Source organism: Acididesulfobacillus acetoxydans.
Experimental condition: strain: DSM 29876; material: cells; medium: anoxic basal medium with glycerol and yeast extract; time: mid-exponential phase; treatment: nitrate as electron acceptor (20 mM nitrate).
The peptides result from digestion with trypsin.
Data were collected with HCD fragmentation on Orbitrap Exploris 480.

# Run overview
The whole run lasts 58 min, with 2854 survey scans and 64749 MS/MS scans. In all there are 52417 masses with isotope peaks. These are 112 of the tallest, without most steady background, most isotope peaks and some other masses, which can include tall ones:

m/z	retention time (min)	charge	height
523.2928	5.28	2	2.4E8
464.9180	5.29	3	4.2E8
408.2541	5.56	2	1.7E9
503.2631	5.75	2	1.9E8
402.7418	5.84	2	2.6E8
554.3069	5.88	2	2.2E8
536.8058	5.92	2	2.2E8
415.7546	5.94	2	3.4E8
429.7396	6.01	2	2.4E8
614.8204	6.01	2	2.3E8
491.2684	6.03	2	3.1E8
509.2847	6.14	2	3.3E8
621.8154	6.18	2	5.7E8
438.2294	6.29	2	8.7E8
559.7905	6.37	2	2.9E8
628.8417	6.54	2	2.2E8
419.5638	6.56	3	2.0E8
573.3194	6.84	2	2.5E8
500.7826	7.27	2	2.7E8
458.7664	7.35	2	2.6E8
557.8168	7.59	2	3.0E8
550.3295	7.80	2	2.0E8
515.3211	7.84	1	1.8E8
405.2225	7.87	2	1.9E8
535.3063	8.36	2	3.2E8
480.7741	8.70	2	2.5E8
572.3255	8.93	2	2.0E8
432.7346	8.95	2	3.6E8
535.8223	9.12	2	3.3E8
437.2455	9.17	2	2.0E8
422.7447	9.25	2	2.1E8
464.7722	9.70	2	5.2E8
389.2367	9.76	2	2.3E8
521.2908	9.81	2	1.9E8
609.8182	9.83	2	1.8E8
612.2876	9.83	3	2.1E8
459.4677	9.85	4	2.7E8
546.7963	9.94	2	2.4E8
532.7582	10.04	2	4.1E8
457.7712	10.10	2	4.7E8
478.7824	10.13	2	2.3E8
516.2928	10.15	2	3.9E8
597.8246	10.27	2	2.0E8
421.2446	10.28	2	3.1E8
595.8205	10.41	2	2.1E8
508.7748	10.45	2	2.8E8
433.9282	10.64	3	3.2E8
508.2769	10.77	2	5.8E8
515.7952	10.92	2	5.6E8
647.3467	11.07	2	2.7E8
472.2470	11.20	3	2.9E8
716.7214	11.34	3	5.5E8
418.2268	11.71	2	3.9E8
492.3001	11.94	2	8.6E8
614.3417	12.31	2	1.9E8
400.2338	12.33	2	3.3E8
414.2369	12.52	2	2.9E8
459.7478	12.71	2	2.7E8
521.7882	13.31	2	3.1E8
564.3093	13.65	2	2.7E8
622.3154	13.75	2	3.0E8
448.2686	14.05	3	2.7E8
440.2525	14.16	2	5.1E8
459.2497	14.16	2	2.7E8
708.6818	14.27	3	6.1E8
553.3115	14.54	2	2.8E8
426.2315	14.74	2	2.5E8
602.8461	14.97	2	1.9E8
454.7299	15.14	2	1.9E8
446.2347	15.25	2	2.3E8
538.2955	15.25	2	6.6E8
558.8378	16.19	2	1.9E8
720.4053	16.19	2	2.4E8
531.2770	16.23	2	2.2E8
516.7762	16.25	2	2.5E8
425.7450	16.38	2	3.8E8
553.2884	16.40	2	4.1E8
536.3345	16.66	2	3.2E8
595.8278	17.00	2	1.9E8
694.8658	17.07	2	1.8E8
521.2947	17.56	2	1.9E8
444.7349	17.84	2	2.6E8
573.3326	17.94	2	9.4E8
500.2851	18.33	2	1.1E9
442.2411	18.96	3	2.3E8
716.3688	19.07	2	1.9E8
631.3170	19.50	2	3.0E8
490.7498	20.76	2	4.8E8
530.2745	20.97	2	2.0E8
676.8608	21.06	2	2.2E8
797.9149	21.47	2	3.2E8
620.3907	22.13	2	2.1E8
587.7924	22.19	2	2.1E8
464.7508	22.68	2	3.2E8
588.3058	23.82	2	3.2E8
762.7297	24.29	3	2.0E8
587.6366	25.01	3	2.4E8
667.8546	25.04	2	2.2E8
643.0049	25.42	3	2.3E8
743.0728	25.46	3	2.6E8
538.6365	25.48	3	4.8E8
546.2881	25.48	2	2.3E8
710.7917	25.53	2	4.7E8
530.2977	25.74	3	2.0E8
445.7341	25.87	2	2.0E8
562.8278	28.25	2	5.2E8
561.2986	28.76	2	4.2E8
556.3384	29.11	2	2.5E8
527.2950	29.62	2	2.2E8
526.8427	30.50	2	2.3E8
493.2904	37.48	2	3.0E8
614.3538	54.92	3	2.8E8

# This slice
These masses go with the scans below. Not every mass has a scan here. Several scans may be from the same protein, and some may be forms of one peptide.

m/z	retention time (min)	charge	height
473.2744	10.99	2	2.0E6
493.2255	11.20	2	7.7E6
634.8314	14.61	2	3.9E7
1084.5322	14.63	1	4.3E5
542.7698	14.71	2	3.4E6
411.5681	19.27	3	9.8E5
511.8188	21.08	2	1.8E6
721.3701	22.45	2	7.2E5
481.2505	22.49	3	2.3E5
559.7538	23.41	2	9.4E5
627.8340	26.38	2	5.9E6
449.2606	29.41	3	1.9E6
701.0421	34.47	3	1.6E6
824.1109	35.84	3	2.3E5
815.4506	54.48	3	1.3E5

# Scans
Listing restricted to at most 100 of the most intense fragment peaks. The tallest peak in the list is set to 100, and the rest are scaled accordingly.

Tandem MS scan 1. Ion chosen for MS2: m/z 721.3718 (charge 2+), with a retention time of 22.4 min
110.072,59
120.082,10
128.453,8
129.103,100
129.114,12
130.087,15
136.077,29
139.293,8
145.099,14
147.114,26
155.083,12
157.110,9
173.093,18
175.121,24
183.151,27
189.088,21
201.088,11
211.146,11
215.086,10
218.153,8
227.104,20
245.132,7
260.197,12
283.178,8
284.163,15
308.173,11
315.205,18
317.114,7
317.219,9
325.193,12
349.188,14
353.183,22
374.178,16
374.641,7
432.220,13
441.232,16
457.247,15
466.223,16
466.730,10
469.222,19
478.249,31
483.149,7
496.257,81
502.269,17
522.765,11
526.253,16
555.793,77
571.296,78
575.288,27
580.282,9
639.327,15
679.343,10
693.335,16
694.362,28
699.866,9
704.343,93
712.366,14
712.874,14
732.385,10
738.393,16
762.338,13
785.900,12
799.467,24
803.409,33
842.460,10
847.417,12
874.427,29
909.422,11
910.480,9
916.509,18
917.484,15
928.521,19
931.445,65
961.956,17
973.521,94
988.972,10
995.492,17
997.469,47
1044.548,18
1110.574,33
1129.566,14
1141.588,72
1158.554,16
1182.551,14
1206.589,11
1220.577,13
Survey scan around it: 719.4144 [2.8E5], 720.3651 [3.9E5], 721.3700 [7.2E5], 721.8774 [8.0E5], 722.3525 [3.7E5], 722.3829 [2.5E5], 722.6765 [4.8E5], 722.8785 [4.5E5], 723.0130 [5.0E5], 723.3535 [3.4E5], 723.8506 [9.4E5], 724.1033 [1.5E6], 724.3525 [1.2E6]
Proposed peptide: MTVHGLVPEMTAR
Reliability: firm
Fragment ions: 110.072 [H immonium], 129.114 [R immonium], 157.110 [y1-18], 175.121 [y1], 215.086 [b2-18], 308.173 [int. HGL], 441.232 [a4], 469.222 [b4], 478.249 [y4], 526.253 [b5], 555.793 [y10(2+)], 639.327 [b6], 704.343 [y6], 712.366 [precursor-18(2+)], 712.874 [precursor-18(2+)+i], 738.393 [b7], 803.409 [y7], 916.509 [y8], 973.521 [y9], 1110.574 [y10]

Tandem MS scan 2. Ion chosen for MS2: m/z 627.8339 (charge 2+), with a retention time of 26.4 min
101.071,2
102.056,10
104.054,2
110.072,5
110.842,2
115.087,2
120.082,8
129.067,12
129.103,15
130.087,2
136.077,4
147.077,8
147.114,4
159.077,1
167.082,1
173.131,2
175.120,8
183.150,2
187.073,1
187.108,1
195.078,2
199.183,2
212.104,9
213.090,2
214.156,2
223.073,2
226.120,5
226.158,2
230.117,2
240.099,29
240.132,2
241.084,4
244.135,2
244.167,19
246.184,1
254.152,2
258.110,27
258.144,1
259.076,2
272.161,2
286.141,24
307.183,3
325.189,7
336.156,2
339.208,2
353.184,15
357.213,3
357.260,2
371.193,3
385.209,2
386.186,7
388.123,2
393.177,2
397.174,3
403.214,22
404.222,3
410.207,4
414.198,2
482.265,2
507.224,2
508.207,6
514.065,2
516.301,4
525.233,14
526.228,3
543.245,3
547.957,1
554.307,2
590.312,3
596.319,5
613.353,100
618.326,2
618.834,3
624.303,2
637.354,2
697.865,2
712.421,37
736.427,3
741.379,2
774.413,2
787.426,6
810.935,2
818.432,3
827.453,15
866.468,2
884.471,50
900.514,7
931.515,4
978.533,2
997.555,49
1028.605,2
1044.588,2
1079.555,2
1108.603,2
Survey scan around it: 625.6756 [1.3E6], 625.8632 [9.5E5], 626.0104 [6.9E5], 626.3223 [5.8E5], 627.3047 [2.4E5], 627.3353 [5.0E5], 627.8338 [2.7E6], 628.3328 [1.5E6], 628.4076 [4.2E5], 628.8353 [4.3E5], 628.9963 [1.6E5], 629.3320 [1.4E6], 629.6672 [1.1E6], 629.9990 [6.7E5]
Proposed peptide: EQLGDVPLPMR
Reliability: firm
Fragment ions: 101.071 [Q immonium], 102.056 [a1], 104.054 [M immonium], 175.120 [y1], 230.117 [a2], 240.099 [b2-18], 241.084 [b2-17], 258.110 [b2], 286.141 [int. LGD], 307.183 [y5(2+)], 353.184 [b3-18], 371.193 [b3], 385.209 [int. LGDV], 386.186 [y3-17], 403.214 [y3], 410.207 [b4-18], 414.198 [int. QLGD], 516.301 [y4], 525.233 [b5-18], 543.245 [b5], 554.307 [y10-18(2+)], 613.353 [y5], 624.303 [b6-18], 712.421 [y6], 827.453 [y7], 866.468 [y8-18], 884.471 [y8], 997.555 [y9]

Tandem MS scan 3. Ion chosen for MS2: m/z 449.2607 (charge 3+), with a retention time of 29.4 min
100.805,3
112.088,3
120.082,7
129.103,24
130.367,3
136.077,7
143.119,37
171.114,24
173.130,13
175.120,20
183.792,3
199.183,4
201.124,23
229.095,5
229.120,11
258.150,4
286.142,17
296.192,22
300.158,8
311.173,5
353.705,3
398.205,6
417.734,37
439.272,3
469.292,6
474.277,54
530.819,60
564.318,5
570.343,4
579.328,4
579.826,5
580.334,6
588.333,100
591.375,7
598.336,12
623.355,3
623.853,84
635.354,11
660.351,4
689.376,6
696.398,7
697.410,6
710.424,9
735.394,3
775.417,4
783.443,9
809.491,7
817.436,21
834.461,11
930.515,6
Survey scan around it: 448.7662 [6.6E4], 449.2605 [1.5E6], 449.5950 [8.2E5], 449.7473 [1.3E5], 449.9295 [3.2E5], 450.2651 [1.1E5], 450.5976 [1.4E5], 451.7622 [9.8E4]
Proposed peptide: VADLLGADFLRR
Reliability: firm
Fragment ions: 112.088 [R-17 immonium], 120.082 [F immonium], 143.119 [a2], 171.114 [b2], 175.120 [y1], 201.124 [int. DL-28], 229.120 [int. DL], 286.142 [b3], 296.192 [y4(2+)], 300.158 [int. ADL], 353.705 [y5(2+)], 417.734 [y7(2+)], 474.277 [y8(2+)], 530.819 [y9(2+)], 579.328 [y10-18(2+)], 579.826 [y10-17(2+)], 588.333 [y10(2+)], 591.375 [y4], 623.853 [y11(2+)], 689.376 [y5-17], 817.436 [y7-17], 834.461 [y7], 930.515 [y8-17]

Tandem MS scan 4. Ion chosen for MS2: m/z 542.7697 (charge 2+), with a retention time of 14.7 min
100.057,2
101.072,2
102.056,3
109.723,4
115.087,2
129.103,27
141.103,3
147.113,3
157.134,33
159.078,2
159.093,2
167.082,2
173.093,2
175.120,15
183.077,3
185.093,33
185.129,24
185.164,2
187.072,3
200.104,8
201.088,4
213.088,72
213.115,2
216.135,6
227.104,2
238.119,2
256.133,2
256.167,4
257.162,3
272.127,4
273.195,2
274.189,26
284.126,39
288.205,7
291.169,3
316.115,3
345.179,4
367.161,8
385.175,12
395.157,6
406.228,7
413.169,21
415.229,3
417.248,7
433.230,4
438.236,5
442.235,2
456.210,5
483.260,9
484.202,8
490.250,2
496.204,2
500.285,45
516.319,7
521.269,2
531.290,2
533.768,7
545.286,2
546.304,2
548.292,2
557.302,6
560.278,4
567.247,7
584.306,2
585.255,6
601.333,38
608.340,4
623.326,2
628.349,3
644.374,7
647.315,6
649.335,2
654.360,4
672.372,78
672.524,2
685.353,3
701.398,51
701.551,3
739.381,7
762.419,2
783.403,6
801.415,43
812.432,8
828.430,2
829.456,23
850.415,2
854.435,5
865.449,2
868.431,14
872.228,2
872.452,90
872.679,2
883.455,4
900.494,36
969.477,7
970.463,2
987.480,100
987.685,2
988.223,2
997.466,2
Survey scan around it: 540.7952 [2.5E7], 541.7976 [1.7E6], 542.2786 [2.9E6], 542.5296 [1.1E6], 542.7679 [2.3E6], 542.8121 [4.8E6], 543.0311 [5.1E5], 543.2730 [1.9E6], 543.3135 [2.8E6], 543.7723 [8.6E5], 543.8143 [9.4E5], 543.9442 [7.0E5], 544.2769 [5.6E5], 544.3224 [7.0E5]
Proposed peptide: PDAEATPEVR
Reliability: firm
Fragment ions: 102.056 [E immonium], 159.078 [int. DA-28], 173.093 [int. AT], 175.120 [y1], 183.077 [int. AE-18], 185.093 [a2], 187.072 [int. DA], 201.088 [int. AE], 213.088 [b2], 227.104 [int. PE], 256.133 [a3], 257.162 [y2-17], 272.127 [int. AEA], 274.189 [y2], 284.126 [b3], 316.115 [int. DAE], 385.175 [a4], 395.157 [b4-18], 413.169 [b4], 456.210 [a5], 483.260 [y4-17], 484.202 [b5], 500.285 [y4], 533.768 [precursor-18(2+)], 567.247 [b6-18], 584.306 [y5-17], 585.255 [b6], 601.333 [y5], 654.360 [y6-18], 672.372 [y6], 783.403 [y7-18], 801.415 [y7], 854.435 [y8-18], 872.452 [y8], 969.477 [y9-18], 987.480 [y9]

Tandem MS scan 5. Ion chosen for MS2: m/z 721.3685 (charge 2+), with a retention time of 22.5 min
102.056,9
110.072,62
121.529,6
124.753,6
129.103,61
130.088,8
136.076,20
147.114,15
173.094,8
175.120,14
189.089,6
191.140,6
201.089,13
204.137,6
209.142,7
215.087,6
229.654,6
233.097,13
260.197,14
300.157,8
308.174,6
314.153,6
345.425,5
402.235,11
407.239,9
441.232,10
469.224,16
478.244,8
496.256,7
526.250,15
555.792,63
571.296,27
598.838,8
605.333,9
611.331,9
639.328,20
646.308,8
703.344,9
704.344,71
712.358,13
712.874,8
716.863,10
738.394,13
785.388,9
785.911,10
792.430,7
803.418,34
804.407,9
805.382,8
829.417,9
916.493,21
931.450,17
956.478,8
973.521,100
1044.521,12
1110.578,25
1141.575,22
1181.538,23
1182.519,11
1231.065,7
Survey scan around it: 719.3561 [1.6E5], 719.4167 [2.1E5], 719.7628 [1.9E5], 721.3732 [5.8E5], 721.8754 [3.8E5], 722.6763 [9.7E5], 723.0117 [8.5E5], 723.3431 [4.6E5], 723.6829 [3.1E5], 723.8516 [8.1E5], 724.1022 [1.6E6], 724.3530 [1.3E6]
The same precursor as scan 1 and at about the same time. Shared peaks include scan 1's y1, y4, y6, y7, y8, y9, y10 and y10(2+).
Proposed peptide: MTVHGLVPEMTAR
Reliability: good
Fragment ions: 102.056 [E immonium], 110.072 [H immonium], 173.094 [int. TA], 175.120 [y1], 215.087 [b2-18], 233.097 [b2], 308.174 [int. HGL], 314.153 [b3-18], 407.239 [int. VHGL], 441.232 [a4], 469.224 [b4], 478.244 [y4], 526.250 [b5], 555.792 [y10(2+)], 605.333 [y11(2+)], 639.328 [b6], 704.344 [y6], 712.358 [precursor-18(2+)], 738.394 [b7], 785.388 [y7-18], 803.418 [y7], 916.493 [y8], 956.478 [y9-17], 973.521 [y9], 1110.578 [y10]

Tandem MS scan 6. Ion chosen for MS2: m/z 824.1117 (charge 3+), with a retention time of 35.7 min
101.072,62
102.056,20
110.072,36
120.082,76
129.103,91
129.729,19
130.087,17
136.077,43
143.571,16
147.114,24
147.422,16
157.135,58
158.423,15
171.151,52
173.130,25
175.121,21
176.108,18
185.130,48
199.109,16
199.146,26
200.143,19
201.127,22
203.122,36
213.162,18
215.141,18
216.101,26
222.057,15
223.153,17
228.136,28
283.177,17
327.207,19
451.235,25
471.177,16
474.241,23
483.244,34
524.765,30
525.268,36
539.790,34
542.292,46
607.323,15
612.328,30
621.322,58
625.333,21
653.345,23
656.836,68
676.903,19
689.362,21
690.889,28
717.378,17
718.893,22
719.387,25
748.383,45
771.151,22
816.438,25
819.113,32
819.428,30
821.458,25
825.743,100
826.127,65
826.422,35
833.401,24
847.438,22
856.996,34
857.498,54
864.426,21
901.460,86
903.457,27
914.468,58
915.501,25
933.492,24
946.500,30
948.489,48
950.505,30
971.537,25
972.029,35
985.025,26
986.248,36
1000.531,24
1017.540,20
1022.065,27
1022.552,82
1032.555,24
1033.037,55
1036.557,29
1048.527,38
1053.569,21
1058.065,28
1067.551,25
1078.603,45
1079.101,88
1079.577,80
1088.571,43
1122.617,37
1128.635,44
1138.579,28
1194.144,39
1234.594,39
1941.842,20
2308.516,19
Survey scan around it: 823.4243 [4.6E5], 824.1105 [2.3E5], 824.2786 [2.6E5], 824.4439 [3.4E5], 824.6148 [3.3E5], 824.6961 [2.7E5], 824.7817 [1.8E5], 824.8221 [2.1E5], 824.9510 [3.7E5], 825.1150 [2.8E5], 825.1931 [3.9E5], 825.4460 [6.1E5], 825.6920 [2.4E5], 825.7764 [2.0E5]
Proposed peptide: unknown

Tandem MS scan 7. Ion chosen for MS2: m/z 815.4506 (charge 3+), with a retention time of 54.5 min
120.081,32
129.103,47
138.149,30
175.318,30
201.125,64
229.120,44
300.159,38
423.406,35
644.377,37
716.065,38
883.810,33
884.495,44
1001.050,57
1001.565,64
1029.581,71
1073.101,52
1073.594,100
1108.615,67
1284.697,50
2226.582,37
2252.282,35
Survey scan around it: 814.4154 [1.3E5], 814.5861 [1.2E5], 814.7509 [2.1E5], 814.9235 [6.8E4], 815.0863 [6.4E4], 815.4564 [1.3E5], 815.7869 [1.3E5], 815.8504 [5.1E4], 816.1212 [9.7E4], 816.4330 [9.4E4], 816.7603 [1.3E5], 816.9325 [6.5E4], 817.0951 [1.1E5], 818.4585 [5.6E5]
Proposed peptide: DLASGPDFSALLREADKISGLLR
Reliability: tentative
Fragment ions: 120.081 [F immonium], 201.125 [a2], 229.120 [b2], 300.159 [b3], 1029.581 [y19(2+)], 1073.101 [y20(2+)], 1073.594 [y20(2+)+i], 1108.615 [y21(2+)]

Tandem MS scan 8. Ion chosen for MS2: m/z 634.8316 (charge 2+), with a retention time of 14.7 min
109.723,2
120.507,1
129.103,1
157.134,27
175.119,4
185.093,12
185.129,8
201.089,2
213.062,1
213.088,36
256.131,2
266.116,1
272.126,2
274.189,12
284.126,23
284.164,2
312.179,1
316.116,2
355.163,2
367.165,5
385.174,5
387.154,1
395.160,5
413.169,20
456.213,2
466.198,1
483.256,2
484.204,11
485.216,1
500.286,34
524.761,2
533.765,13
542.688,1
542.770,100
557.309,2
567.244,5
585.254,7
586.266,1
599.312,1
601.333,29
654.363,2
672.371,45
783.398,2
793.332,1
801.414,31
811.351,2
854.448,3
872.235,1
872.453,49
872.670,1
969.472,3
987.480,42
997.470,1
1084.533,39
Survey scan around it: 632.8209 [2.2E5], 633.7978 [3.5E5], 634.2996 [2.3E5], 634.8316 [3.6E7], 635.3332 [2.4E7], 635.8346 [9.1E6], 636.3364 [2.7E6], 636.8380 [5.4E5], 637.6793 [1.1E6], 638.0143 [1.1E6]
Against scan 4, this peptide measures about 184.12 Da heavier. The peaks in common include that scan's y1, y2, y4, y5, y6, y7, y8 and y9.
Proposed peptide: AIPDAEATPEVR
Reliability: firm
Fragment ions: 157.134 [a2], 175.119 [y1], 185.093 [int. PD-28], 185.129 [b2], 201.089 [int. AE], 213.088 [int. PD], 272.126 [int. AEA], 274.189 [y2], 284.126 [int. PDA], 316.116 [int. DAE], 387.154 [int. DAEA], 413.169 [int. PDAE], 483.256 [y4-17], 484.204 [int. PDAEA], 500.286 [y4], 533.765 [y10-18(2+)], 542.770 [y10(2+)], 585.254 [int. PDAEAT], 599.312 [y11(2+)], 601.333 [y5], 654.363 [y6-18], 672.371 [y6], 783.398 [y7-18], 801.414 [y7], 854.448 [y8-18], 872.453 [y8], 969.472 [y9-18], 987.480 [y9], 1084.533 [y10]

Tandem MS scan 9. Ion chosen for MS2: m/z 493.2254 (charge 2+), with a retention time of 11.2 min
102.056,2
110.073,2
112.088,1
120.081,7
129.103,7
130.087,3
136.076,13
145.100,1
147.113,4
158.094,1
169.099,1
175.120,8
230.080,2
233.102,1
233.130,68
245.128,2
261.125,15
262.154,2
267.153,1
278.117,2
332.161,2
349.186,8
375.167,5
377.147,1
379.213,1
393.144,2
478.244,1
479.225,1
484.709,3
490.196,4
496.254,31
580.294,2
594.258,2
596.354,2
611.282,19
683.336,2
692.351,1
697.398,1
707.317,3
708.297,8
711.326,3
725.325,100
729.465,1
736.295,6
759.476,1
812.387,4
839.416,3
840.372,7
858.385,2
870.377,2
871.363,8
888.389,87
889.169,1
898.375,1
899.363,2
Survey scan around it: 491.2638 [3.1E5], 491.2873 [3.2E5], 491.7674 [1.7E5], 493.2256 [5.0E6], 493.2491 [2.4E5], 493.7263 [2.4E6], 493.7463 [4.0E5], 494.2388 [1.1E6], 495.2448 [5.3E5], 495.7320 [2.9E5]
Proposed peptide: PYNDFSSR
Reliability: firm
Fragment ions: 112.088 [R-17 immonium], 120.081 [F immonium], 136.076 [Y immonium], 158.094 [y1-17], 175.120 [y1], 230.080 [int. ND], 233.130 [a2], 245.128 [y2-17], 261.125 [b2], 262.154 [y2], 278.117 [int. YN], 332.161 [y3-17], 349.186 [y3], 375.167 [b3], 377.147 [int. NDF], 393.144 [int. YND], 478.244 [y4-18], 479.225 [y4-17], 484.709 [precursor-17(2+)], 490.196 [b4], 496.254 [y4], 594.258 [y5-17], 611.282 [y5], 707.317 [y6-18], 708.297 [y6-17], 725.325 [y6], 870.377 [y7-18], 871.363 [y7-17], 888.389 [y7]

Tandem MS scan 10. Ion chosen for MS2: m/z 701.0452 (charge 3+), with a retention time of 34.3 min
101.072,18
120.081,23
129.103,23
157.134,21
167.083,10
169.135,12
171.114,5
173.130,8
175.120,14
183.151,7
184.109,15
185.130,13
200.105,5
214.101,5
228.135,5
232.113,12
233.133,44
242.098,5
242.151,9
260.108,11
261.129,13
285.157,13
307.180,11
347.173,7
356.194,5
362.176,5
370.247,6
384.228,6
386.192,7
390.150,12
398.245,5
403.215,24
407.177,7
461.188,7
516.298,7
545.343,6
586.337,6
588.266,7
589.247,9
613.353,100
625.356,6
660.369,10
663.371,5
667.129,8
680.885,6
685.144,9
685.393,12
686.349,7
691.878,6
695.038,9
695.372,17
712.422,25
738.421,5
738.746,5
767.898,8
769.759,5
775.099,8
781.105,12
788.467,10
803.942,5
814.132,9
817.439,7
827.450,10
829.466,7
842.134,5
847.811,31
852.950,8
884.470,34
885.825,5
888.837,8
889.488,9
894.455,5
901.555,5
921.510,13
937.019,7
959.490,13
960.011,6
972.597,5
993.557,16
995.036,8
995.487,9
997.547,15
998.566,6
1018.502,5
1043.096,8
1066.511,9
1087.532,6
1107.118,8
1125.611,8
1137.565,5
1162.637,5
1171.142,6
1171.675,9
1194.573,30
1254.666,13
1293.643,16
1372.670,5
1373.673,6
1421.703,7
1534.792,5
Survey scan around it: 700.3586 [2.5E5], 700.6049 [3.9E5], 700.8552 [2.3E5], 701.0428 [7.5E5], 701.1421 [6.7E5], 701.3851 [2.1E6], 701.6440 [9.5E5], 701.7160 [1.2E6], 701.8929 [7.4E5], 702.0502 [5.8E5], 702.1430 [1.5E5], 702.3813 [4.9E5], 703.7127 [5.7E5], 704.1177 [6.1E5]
Against scan 2, this peptide measures about 846.46 Da heavier. The peaks in common include scan 2's y3, y4, y5, y5(2+), y6, y7, y8 and y9.
Proposed peptide: QMFAQLKEQLGDVPLPMR
Reliability: good
Fragment ions: 101.072 [a1], 120.081 [F immonium], 171.114 [int. LG], 175.120 [y1], 200.105 [int. AQ], 232.113 [a2], 242.098 [b2-18], 260.108 [b2], 307.180 [y5(2+)], 347.173 [int. FAQ], 370.247 [int. QLK], 386.192 [y3-17], 390.150 [b3-17], 403.215 [y3], 407.177 [b3], 461.188 [b4-17], 516.298 [y4], 588.266 [b5-18], 589.247 [b5-17], 613.353 [y5], 686.349 [b12-18(2+)], 691.878 [y12(2+)], 695.038 [precursor-18(3+)], 695.372 [precursor-17(3+)], 712.422 [y6], 803.942 [y14-17(2+)], 827.450 [y7], 884.470 [y8], 921.510 [y16(2+)], 997.547 [y9], 1087.532 [b9-17], 1125.611 [y10], 1254.666 [y11], 1372.670 [b12-17], 1373.673 [b12-17+i]
Likely interfering peptide: LAGGVAVIQVGAATETEMKEK [z=3] - 185.130 [b2], 242.151 [b3], 398.245 [b5], 1066.511 [y9], 1194.573 [y11], 1293.643 [y12], 1421.703 [y13], 1534.792 [y14]

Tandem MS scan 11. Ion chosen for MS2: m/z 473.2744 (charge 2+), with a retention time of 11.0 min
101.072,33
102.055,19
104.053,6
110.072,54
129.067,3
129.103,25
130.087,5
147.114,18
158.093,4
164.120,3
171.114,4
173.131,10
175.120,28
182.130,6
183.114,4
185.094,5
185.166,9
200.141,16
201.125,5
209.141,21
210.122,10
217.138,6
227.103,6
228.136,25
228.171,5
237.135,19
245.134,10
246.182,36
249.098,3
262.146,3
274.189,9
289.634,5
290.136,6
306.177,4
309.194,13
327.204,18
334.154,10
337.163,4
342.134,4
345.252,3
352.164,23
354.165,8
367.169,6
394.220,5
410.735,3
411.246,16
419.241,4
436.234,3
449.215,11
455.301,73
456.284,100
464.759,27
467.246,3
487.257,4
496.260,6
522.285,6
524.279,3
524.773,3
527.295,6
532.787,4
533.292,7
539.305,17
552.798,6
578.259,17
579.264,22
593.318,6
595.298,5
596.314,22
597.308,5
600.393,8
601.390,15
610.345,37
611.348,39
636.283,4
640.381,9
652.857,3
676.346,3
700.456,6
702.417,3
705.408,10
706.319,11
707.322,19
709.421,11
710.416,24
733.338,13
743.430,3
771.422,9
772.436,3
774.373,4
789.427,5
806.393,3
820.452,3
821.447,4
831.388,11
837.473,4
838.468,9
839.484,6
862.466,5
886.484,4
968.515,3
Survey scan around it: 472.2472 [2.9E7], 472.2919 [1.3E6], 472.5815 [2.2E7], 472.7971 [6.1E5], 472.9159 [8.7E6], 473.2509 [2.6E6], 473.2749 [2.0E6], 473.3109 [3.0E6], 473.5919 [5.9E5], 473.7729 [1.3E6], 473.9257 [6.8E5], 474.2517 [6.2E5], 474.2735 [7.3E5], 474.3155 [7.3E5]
Proposed peptide: RLQELMR
Reliability: good
Fragment ions: 101.072 [Q immonium], 102.055 [E immonium], 104.053 [M immonium], 158.093 [y1-17], 175.120 [y1], 419.241 [y3], 464.759 [precursor-17(2+)], 527.295 [b4], 640.381 [b5], 676.346 [y5], 743.430 [a6], 771.422 [b6], 789.427 [y6]
Likely interfering peptide: HVDPEQVAQHVR [z=3] - 237.135 [b2], 274.189 [y2], 352.164 [b3], 411.246 [y3], 449.215 [b4], 539.305 [y4], 578.259 [b5], 610.345 [y5], 706.319 [b6], 837.473 [y7]

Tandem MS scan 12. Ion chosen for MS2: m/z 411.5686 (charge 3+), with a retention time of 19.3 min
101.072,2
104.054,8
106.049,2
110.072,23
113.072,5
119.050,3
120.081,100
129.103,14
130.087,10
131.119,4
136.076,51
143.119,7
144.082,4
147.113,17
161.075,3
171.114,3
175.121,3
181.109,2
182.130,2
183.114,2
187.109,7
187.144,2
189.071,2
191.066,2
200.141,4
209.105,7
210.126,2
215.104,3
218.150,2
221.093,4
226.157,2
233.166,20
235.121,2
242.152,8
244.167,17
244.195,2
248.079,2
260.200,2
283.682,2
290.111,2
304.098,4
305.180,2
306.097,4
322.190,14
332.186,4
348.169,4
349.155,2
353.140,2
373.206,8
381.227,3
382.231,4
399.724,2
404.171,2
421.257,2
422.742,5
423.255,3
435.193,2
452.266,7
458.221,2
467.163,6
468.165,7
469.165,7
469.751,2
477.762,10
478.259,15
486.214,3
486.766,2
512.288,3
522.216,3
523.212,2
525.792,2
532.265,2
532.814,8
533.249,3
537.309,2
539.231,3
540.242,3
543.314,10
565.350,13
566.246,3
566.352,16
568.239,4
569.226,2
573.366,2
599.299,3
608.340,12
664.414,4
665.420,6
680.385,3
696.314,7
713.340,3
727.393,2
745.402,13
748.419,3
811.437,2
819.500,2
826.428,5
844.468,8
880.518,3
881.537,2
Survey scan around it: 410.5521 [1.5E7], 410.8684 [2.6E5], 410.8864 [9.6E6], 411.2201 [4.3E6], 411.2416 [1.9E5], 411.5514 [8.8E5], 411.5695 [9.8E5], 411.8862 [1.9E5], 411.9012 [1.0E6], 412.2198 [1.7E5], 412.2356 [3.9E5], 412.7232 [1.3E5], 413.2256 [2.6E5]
Proposed peptide: FLQVHANYLK
Reliability: firm
Fragment ions: 101.072 [Q immonium], 110.072 [H immonium], 120.081 [F immonium], 129.103 [y1-18], 130.087 [y1-17], 136.076 [Y immonium], 147.113 [y1], 181.109 [int. HA-28], 209.105 [int. HA], 233.166 [a2], 242.152 [int. LQ], 260.200 [y2], 349.155 [int. ANY], 373.206 [y6(2+)], 422.742 [y7(2+)], 423.255 [y3], 478.259 [y8-17(2+)], 486.214 [int. HANY], 486.766 [y8(2+)], 537.309 [y4], 543.314 [y9(2+)], 608.340 [y5], 745.402 [y6], 844.468 [y7]
Likely interfering peptide: YGMDVVLAHPK [z=3] - 221.093 [b2], 244.167 [y2], 381.227 [y3], 452.266 [y4], 467.163 [b4], 565.350 [y5], 664.414 [y6]

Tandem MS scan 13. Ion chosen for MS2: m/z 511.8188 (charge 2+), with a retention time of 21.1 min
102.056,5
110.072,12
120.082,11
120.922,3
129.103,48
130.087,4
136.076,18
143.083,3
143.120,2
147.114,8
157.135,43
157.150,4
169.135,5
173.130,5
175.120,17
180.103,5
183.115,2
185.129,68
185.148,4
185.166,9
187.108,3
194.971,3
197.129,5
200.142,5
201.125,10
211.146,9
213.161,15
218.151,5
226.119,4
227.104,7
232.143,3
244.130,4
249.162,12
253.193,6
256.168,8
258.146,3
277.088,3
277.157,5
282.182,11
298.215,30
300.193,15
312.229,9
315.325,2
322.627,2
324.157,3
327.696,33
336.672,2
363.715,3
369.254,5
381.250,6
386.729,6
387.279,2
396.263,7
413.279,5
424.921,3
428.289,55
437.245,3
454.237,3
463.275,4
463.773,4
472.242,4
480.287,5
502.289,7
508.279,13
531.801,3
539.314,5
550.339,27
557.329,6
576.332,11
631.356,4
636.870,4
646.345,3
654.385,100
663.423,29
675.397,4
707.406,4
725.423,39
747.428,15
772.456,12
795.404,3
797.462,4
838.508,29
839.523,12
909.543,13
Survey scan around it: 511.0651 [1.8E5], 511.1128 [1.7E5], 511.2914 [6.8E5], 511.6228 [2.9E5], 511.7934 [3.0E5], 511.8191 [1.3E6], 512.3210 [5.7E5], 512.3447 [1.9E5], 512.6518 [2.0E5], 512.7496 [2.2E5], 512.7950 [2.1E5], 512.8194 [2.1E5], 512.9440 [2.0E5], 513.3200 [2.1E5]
Proposed peptide: LALAPEPLAK
Reliability: firm
Fragment ions: 102.056 [E immonium], 129.103 [y1-18], 130.087 [y1-17], 147.114 [y1], 157.135 [a2], 185.129 [b2], 200.142 [y2-18], 201.125 [y2-17], 211.146 [int. PL], 218.151 [y2], 227.104 [int. PE], 256.168 [int. ALA], 282.182 [int. LAP], 298.215 [b3], 324.157 [int. PEP], 327.696 [y6(2+)], 369.254 [b4], 428.289 [y4], 437.245 [int. PEPL], 508.279 [int. PEPLA], 557.329 [y5], 654.385 [y6], 707.406 [y7-18], 725.423 [y7], 838.508 [y8], 909.543 [y9]

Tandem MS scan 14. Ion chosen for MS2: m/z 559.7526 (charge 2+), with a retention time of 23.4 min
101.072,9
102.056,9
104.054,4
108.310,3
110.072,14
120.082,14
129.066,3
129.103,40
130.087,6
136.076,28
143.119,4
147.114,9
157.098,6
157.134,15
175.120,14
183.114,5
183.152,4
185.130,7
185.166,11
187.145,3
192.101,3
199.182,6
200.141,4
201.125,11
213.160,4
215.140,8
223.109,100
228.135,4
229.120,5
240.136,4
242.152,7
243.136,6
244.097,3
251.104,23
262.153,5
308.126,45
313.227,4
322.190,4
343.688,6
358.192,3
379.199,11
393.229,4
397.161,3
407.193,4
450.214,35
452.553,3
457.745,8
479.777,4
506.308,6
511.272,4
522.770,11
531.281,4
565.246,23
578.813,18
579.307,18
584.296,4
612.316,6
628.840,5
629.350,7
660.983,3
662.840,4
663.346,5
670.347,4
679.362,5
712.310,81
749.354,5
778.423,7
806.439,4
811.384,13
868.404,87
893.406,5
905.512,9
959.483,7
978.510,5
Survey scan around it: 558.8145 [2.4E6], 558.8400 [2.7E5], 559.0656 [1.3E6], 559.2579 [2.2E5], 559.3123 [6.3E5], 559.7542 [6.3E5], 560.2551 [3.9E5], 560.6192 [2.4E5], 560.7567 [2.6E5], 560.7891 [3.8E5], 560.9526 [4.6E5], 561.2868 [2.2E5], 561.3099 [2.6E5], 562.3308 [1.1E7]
Proposed peptide: SYGVFDGMSR
Reliability: firm
Fragment ions: 104.054 [M immonium], 120.082 [F immonium], 129.103 [int. GV-28], 136.076 [Y immonium], 157.098 [int. GV], 175.120 [y1], 223.109 [a2], 251.104 [b2], 262.153 [y2], 308.126 [b3], 379.199 [a4], 407.193 [b4], 450.214 [y4], 565.246 [y5], 712.310 [y6], 811.384 [y7], 868.404 [y8]

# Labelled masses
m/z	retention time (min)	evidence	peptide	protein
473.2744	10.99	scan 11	RLQELMR	miaB
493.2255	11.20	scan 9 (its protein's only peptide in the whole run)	PYNDFSSR	FtsH-interacting integral membrane protein (A0A8S0XUW7) (rests on one peptide)
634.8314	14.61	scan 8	AIPDAEATPEVR	Alkylhydroperoxidase AhpD core domain protein (A0A8S0VW17)
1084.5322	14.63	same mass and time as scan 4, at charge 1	PDAEATPEVR	Alkylhydroperoxidase AhpD core domain protein (A0A8S0VW17)
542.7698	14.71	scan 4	PDAEATPEVR	Alkylhydroperoxidase AhpD core domain protein (A0A8S0VW17)
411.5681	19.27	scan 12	FLQVHANYLK	(2R)-sulfolactate sulfo-lyase subunit beta (A0A8S0WR55)
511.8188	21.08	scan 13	LALAPEPLAK	Protein MutL (A0A8S0W6W6)
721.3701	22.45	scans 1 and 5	MTVHGLVPEMTAR	Protein MutL (A0A8S0W6W6)
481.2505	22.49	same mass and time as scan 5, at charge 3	MTVHGLVPEMTAR	Protein MutL (A0A8S0W6W6)
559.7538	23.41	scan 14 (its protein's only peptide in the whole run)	SYGVFDGMSR	Spore cortex biosynthesis protein, YabQ-like (A0A8S0VVP4) (rests on one peptide)
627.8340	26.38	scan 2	EQLGDVPLPMR	Alkylhydroperoxidase AhpD core domain protein (A0A8S0VW17)
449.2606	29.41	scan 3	VADLLGADFLRR	Protein MutL (A0A8S0W6W6)
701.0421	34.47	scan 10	QMFAQLKEQLGDVPLPMR	Alkylhydroperoxidase AhpD core domain protein (A0A8S0VW17)
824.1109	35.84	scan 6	unassigned	-
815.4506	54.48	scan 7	DLASGPDFSALLREADKISGLLR (uncertain)	miaB, if the peptide is right

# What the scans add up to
- Scans 1, 3, 5 and 13: 3 peptides of Protein MutL (DEACI_0851, A0A8S0W6W6). These scans cover residues 86-98, 285-294 and 310-321 of its 456 residues.
- Scans 2, 4, 8 and 10: 4 peptides of Alkylhydroperoxidase AhpD core domain protein (DEACI_0535, A0A8S0VW17). These scans cover residues 6-35 of its 125 residues.